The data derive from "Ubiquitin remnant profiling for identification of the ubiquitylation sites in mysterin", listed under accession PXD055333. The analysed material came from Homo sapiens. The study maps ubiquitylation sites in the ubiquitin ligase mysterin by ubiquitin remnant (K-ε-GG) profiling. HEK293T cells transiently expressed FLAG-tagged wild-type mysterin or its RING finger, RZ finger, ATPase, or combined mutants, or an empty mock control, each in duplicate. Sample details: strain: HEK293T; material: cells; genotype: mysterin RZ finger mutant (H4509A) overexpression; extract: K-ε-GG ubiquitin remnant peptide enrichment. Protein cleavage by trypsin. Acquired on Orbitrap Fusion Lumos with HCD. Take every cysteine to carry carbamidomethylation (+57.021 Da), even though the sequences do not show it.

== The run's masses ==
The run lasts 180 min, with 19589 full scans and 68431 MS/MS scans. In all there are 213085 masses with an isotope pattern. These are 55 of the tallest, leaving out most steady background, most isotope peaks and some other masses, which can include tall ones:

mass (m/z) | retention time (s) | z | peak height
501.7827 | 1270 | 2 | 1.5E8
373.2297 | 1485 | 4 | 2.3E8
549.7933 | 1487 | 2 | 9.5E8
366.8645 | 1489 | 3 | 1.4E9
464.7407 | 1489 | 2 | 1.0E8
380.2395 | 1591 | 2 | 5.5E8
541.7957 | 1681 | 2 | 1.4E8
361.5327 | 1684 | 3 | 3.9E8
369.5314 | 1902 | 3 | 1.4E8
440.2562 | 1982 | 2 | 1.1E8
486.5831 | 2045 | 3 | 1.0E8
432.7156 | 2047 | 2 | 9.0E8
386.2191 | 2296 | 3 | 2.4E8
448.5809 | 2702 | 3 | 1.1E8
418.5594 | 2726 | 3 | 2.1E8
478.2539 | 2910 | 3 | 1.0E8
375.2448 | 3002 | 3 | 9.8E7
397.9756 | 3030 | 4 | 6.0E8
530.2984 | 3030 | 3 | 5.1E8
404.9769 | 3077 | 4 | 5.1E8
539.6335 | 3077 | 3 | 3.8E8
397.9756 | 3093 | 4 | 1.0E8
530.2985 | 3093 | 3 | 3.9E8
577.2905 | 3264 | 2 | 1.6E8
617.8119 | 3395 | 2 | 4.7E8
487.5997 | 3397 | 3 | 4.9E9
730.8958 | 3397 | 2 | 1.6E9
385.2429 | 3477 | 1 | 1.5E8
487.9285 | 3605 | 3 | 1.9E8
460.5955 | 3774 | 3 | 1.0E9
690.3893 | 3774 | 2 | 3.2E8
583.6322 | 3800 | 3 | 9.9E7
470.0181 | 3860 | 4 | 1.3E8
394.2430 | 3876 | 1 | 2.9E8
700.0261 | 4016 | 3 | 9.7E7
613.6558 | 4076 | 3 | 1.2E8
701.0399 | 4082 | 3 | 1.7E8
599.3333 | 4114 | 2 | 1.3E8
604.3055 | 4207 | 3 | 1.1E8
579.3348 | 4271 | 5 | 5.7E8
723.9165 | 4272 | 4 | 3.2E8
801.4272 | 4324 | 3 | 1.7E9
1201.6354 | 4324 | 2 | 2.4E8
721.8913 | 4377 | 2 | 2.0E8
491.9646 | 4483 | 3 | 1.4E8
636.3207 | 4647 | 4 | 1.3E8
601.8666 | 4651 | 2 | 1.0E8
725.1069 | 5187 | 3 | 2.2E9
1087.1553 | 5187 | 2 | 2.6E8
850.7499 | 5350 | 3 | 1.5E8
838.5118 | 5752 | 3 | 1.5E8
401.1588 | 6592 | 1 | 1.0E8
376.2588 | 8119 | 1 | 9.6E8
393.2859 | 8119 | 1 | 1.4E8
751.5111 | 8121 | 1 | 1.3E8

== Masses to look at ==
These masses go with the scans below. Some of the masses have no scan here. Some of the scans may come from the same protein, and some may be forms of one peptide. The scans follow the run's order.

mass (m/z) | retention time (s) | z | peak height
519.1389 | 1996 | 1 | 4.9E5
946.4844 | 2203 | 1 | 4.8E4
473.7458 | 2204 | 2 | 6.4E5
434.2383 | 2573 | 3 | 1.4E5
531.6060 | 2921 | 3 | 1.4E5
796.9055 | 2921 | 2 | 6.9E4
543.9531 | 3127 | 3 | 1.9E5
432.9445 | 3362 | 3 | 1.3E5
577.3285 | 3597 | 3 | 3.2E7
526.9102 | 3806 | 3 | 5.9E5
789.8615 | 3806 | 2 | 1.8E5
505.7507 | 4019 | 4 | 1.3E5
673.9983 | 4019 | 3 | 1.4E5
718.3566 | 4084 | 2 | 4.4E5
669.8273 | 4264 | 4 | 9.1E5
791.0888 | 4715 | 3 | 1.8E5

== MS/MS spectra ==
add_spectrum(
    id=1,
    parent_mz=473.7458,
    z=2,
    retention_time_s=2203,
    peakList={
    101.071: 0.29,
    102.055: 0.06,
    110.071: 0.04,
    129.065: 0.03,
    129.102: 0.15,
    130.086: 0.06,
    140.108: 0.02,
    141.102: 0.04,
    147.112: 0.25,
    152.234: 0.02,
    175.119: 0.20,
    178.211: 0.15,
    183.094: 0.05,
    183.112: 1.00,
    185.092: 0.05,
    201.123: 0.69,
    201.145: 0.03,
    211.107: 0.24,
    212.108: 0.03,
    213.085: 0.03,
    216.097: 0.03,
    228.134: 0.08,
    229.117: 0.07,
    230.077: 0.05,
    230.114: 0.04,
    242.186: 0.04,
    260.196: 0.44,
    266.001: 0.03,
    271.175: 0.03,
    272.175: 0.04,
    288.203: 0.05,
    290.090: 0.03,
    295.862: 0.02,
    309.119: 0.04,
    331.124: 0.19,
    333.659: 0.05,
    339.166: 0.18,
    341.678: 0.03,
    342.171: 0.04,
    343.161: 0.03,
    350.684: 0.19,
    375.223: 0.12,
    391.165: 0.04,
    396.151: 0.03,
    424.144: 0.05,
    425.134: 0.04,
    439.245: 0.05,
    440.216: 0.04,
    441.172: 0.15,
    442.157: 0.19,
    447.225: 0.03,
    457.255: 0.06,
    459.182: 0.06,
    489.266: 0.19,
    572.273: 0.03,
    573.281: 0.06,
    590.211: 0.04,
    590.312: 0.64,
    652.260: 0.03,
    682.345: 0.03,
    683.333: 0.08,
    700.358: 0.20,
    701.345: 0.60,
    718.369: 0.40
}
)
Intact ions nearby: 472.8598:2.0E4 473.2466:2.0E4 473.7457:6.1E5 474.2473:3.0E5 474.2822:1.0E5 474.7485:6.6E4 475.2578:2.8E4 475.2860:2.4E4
Top hit: EVQTNDLK, confident
Protein: Small ribosomal subunit protein eS1 (RPS3A, P61247)
Peak annotations: 101.071 immonium Q, 102.055 a1, 129.102 y1-H2O, 130.086 y1-NH3, 147.112 y1, 201.123 a2, 211.107 b2-H2O, 216.097 int. TN, 228.134 int. VQ, 229.117 b2, 230.077 int. ND, 230.114 int. QT, 242.186 y2-H2O, 260.196 y2, 331.124 int. TND, 339.166 b3-H2O, 343.161 int. NDL, 350.684 y6-H2O++, 375.223 y3, 440.216 b4-H2O, 459.182 int. QTND, 489.266 y4, 573.281 y5-NH3, 590.312 y5, 700.358 y6-H2O, 701.345 y6-NH3, 718.369 y6

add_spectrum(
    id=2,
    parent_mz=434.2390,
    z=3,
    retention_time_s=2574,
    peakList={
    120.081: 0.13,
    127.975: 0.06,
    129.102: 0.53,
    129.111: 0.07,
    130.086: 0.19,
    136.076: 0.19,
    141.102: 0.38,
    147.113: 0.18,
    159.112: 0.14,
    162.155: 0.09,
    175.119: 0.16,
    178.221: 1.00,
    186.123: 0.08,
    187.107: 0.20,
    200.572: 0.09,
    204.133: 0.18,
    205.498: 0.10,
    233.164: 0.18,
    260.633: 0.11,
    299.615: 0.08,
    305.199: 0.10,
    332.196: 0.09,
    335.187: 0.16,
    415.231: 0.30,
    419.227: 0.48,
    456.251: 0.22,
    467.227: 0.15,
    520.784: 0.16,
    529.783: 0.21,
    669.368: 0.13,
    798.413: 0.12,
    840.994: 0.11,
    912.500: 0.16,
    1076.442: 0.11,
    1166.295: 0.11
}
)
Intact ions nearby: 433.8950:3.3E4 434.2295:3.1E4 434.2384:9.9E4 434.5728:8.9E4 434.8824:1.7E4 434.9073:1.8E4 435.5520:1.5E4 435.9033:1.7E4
Top hit: K[GG]FLEHLSGAGK, confident
Protein: ATP-dependent 6-phosphofructokinase, platelet type (PFKP, Q01813)
Peak annotations: 120.081 immonium F, 129.102 y1-H2O, 130.086 y1-NH3, 147.113 y1, 186.123 y2-H2O, 187.107 y2-NH3, 204.133 y2, 332.196 y4, 335.187 y7++, 419.227 y5, 456.251 y9++, 467.227 int. EHLS, 520.784 y10-H2O++, 529.783 y10++, 669.368 y7, 798.413 y8

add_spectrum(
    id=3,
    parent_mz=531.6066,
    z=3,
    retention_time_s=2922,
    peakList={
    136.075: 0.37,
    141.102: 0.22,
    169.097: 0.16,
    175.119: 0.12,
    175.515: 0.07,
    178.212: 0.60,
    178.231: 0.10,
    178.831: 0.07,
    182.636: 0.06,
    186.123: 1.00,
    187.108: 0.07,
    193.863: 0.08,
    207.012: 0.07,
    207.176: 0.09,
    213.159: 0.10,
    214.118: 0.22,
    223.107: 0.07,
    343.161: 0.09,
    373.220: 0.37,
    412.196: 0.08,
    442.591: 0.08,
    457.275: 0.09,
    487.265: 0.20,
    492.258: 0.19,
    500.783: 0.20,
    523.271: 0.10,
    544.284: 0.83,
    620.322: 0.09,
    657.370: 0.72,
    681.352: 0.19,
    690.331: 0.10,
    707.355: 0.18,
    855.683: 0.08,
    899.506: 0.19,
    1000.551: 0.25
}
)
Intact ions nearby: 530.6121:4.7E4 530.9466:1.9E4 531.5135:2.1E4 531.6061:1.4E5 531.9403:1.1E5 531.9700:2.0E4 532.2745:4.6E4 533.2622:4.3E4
Top hit: NVESYTK[GG]LGNPTR, confident
Protein: Dolichyl-diphosphooligosaccharide--protein glycosyltransferase subunit 1 (RPN1, P04843)
Peak annotations: 136.075 immonium Y, 175.119 y1, 186.123 a2, 214.118 b2, 343.161 b3, 373.220 y3, 457.275 int. TK[GG]L, 487.265 y4, 500.783 y8++, 544.284 y5, 657.370 y6, 681.352 y11-H2O++, 899.506 y7, 1000.551 y8

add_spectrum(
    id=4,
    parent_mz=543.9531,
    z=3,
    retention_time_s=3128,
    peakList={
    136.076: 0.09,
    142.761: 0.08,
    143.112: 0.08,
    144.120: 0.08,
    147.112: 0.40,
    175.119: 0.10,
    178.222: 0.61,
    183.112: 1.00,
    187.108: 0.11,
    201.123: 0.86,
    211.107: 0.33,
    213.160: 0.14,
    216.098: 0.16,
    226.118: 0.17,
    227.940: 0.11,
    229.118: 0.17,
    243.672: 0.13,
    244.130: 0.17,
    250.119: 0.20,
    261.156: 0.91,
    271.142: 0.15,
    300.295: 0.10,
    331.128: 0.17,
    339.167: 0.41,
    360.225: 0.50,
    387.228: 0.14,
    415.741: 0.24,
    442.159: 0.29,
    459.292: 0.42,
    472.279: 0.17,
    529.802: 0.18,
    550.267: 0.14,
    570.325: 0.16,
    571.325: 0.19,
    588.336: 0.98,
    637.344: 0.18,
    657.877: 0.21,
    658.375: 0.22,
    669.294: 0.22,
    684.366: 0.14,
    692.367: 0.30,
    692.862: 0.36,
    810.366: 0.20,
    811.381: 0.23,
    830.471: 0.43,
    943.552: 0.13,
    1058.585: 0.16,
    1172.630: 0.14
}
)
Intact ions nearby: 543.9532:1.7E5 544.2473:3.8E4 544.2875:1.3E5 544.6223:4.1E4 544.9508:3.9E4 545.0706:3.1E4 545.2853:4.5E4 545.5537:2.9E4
Against scan 1, this peptide measures about 683.36 Da heavier. Recurring here: scan 1's b2 and y1. Moved by the same mass: that scan's y2 to 943.552 (y7 here), y3 to 1058.585 (y8 here), y4 to 1172.630 (y9 here).
Top hit: EVQTNDLK[GG]EVVNK, confident
Protein: Small ribosomal subunit protein eS1 (RPS3A, P61247)
Peak annotations: 147.112 y1, 201.123 a2, 211.107 b2-H2O, 216.098 int. TN, 229.118 b2, 244.130 y2-NH3, 261.156 y2, 339.167 b3-H2O, 360.225 y3, 415.741 y6++, 459.292 y4, 472.279 y7++, 529.802 y8++, 570.325 y5-H2O, 588.336 y5, 637.344 y10++, 669.294 b6-H2O, 692.367 y11-H2O++, 692.862 y11-NH3++, 830.471 y6, 943.552 y7, 1058.585 y8, 1172.630 y9

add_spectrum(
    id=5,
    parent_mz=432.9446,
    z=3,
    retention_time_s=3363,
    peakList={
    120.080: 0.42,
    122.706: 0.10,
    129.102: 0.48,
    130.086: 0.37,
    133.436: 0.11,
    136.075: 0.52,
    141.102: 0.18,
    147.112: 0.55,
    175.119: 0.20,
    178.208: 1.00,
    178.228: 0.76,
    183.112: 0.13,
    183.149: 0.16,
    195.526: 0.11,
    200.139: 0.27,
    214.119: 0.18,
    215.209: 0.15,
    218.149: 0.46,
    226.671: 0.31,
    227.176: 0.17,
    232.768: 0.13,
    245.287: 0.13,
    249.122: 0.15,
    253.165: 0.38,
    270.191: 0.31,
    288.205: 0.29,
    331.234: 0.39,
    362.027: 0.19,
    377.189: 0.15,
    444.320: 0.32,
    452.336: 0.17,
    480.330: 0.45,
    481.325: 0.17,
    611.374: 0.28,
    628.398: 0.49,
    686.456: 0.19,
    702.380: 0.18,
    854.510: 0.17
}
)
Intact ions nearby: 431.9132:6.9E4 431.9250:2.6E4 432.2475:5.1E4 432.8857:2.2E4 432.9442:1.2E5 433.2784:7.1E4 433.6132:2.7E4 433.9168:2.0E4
Top hit: LRPLMK[GG]ILAK, confident
Protein: ATP-dependent 6-phosphofructokinase, platelet type (PFKP, Q01813)
Peak annotations: 129.102 y1-H2O, 130.086 y1-NH3, 147.112 y1, 175.119 b3-H2O++, 200.139 y2-H2O, 218.149 y2, 253.165 b2-NH3, 270.191 b2, 331.234 y3, 444.320 y4, 452.336 a4, 480.330 b4, 611.374 b5, 686.456 y5

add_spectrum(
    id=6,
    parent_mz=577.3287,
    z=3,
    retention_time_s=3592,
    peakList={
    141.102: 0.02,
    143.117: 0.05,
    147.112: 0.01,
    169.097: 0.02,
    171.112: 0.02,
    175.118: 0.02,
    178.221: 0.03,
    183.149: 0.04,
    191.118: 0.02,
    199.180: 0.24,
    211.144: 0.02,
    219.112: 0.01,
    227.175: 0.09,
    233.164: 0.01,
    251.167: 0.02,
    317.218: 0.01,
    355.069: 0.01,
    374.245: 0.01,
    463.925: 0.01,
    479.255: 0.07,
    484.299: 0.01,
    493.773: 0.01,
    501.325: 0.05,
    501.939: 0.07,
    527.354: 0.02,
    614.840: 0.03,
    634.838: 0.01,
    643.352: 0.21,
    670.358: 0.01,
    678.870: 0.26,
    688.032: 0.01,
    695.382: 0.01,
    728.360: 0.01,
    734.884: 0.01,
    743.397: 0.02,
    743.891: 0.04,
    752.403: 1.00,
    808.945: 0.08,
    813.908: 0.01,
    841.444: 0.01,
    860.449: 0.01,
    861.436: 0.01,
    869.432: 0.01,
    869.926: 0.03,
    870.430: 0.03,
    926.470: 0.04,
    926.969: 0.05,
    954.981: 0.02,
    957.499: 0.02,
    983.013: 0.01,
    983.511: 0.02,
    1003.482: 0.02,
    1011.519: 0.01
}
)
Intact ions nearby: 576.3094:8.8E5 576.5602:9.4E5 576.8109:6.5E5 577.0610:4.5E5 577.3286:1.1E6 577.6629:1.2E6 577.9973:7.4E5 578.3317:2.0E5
Top hit: unknown

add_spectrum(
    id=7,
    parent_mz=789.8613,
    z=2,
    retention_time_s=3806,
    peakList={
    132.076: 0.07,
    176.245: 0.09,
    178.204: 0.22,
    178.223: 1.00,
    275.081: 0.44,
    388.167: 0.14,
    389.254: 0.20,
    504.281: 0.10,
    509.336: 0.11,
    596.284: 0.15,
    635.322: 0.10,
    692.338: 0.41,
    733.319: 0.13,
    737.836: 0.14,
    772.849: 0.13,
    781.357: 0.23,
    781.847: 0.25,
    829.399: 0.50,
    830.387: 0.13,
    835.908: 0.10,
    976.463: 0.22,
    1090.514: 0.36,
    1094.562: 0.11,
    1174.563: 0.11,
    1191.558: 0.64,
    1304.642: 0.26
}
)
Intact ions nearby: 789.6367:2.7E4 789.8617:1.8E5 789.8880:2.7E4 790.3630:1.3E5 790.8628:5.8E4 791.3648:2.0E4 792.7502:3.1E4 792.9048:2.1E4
Top hit: NCLTNFHGMDLTR, confident
Protein: Small ribosomal subunit protein eS1 (RPS3A, P61247)
Peak annotations: 275.081 b2, 388.167 b3, 389.254 y3, 504.281 y4, 596.284 y10++, 635.322 y5, 692.338 y6, 781.357 precursor-NH3++, 829.399 y7, 976.463 y8, 1090.514 y9, 1191.558 y10, 1304.642 y11

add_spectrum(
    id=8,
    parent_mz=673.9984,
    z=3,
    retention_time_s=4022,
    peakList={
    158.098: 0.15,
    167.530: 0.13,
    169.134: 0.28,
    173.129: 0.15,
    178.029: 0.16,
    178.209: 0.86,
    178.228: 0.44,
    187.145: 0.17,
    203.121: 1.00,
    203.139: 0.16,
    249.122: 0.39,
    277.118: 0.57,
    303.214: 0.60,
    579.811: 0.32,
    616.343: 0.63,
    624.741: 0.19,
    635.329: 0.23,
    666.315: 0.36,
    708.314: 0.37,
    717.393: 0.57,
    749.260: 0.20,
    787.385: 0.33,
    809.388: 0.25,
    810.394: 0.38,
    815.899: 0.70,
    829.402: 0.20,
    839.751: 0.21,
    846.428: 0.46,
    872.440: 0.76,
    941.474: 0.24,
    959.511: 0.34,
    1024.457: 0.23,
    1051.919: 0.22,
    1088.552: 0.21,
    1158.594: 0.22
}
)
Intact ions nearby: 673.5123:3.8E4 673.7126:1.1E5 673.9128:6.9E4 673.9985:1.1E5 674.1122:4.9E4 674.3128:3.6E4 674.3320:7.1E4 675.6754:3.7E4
Top hit: FELGK[GG]LMELHGEGSSSGK, fairly confident
Protein: Small ribosomal subunit protein eS1 (RPS3A, P61247)
Peak annotations: 249.122 a2, 277.118 b2, 666.315 y13++, 708.314 y8, 787.385 y14++, 815.899 y15++, 872.440 y16++, 1158.594 b9-NH3

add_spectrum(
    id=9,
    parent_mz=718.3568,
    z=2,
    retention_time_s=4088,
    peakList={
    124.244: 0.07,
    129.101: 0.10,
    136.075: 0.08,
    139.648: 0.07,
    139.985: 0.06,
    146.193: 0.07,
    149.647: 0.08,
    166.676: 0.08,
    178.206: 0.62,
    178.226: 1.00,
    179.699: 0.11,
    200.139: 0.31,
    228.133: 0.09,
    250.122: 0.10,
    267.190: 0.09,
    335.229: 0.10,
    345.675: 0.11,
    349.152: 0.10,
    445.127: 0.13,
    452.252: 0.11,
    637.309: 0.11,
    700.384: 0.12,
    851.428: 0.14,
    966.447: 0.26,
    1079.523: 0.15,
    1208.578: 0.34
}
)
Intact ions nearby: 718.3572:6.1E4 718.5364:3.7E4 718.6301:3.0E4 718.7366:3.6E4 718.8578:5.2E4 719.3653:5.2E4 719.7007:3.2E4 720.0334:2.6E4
Top hit: NIEIDSPYEISR, fairly confident
Protein: Dolichyl-diphosphooligosaccharide--protein glycosyltransferase subunit 1 (RPN1, P04843)
Peak annotations: 136.075 immonium Y, 200.139 a2, 228.133 b2, 452.252 b4-H2O, 851.428 y7, 966.447 y8, 1079.523 y9, 1208.578 y10

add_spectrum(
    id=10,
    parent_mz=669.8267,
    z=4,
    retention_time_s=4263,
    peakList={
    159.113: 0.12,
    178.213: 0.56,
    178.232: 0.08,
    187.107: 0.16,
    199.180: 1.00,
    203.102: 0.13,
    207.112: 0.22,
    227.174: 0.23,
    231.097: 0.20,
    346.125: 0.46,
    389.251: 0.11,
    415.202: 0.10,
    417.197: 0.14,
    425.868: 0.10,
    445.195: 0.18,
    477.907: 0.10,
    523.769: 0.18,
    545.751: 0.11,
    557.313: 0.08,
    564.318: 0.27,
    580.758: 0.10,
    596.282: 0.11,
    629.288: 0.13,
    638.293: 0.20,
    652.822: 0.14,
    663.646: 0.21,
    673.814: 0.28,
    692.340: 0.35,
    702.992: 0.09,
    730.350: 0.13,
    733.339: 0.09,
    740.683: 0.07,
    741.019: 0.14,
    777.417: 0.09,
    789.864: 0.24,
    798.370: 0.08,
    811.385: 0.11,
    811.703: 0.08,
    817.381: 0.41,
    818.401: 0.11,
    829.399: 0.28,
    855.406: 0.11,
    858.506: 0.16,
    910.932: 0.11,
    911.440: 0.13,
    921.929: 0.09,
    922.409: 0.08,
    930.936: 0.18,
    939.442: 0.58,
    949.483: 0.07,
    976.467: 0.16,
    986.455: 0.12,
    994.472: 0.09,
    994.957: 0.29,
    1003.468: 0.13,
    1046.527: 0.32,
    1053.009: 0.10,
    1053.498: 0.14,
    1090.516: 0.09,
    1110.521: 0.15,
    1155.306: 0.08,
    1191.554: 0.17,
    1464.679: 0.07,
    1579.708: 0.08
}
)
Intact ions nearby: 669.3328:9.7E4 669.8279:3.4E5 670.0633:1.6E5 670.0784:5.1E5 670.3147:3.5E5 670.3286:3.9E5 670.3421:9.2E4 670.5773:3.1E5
Relative to scan 7, the neutral mass is about 1097.57 Da heavier. Shared peaks include that scan's y3, y6, y7, y8, y9, y10 and y10++.
Top hit: LITEDVQGK[GG]NCLTNFHGMDLTR, confident
Protein: Small ribosomal subunit protein eS1 (RPS3A, P61247)
Peak annotations: 199.180 a2, 203.102 int. TE-CO, 227.174 b2, 231.097 int. TE, 346.125 int. TED, 389.251 y3, 415.202 y7++, 445.195 int. TEDV, 545.751 y9++, 596.282 y10++, 652.822 y11++, 692.340 y6, 740.683 y18+++, 741.019 y18+++ iso1, 789.864 y13++, 811.385 y7-H2O, 817.381 y20+++, 829.399 y7, 910.932 y14++, 911.440 y14++ iso1, 930.936 y15-NH3++, 939.442 y15++, 976.467 y8, 994.472 y16-H2O++, 994.957 y16-NH3++, 1003.468 y16++, 1053.009 y17++, 1090.516 y9, 1110.521 y18++, 1191.554 y10, 1464.679 y12

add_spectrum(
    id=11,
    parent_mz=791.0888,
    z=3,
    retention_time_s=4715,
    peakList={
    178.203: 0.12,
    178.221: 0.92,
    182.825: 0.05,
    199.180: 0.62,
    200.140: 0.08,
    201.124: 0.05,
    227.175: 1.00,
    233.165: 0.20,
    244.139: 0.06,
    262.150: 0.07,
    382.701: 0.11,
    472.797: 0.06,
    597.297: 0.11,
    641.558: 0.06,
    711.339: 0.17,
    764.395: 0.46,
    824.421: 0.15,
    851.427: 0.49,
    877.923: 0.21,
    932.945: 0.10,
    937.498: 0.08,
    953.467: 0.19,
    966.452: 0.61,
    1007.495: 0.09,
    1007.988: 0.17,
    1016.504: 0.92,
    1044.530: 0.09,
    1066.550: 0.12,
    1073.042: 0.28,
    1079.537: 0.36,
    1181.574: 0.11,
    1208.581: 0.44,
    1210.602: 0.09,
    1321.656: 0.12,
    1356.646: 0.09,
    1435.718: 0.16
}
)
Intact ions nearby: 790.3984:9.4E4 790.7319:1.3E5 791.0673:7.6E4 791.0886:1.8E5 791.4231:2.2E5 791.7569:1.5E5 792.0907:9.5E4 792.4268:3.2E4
Against scan 9, this peptide measures about 935.55 Da heavier. Shared peaks include scan 9's y7, y8, y9 and y10.
Top hit: IILPEGAK[GG]NIEIDSPYEISR, confident
Protein: Dolichyl-diphosphooligosaccharide--protein glycosyltransferase subunit 1 (RPN1, P04843)
Peak annotations: 199.180 a2, 201.124 int. IS, 227.175 b2, 244.139 y2-H2O, 262.150 y2, 382.701 y6++, 597.297 int. PEGAK[GG], 711.339 int. PEGAK[GG]N, 764.395 y6, 851.427 y7, 966.452 y8, 1007.495 y17-H2O++, 1007.988 y17-NH3++, 1016.504 y17++, 1073.042 y18++, 1079.537 y9, 1208.581 y10, 1321.656 y11, 1435.718 y12

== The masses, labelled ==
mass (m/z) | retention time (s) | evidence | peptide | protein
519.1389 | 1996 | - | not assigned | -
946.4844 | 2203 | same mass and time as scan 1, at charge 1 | EVQTNDLK | RPS3A
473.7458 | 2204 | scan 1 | EVQTNDLK | RPS3A
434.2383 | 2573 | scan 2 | K[GG]FLEHLSGAGK | PFKP
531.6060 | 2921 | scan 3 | NVESYTK[GG]LGNPTR | RPN1
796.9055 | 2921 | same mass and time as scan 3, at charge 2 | NVESYTK[GG]LGNPTR | RPN1
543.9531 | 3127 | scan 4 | EVQTNDLK[GG]EVVNK | RPS3A
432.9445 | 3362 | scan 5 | LRPLMK[GG]ILAK | PFKP
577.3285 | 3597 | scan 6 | not assigned | -
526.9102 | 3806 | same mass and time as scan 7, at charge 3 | NCLTNFHGMDLTR | RPS3A
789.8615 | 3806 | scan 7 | NCLTNFHGMDLTR | RPS3A
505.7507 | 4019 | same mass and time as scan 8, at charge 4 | FELGK[GG]LMELHGEGSSSGK | RPS3A
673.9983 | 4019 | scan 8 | FELGK[GG]LMELHGEGSSSGK | RPS3A
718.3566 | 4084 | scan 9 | NIEIDSPYEISR | RPN1
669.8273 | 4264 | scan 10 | LITEDVQGK[GG]NCLTNFHGMDLTR | RPS3A
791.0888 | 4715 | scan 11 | IILPEGAK[GG]NIEIDSPYEISR | RPN1

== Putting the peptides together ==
- Scans 1, 4, 7, 8 and 10: 5 peptides of Small ribosomal subunit protein eS1 (RPS3A, P61247). These scans cover residues 86-107, 175-187 and 223-240 of its 264 residues.
- Scans 2 and 5: 2 peptides of ATP-dependent 6-phosphofructokinase, platelet type (PFKP, Q01813). These scans cover residues 15-25 and 754-763 of its 784 residues.
- Scans 3, 9 and 11: 3 peptides of Dolichyl-diphosphooligosaccharide--protein glycosyltransferase subunit 1 (RPN1, P04843). These scans cover residues 181-193 and 372-391 of its 607 residues.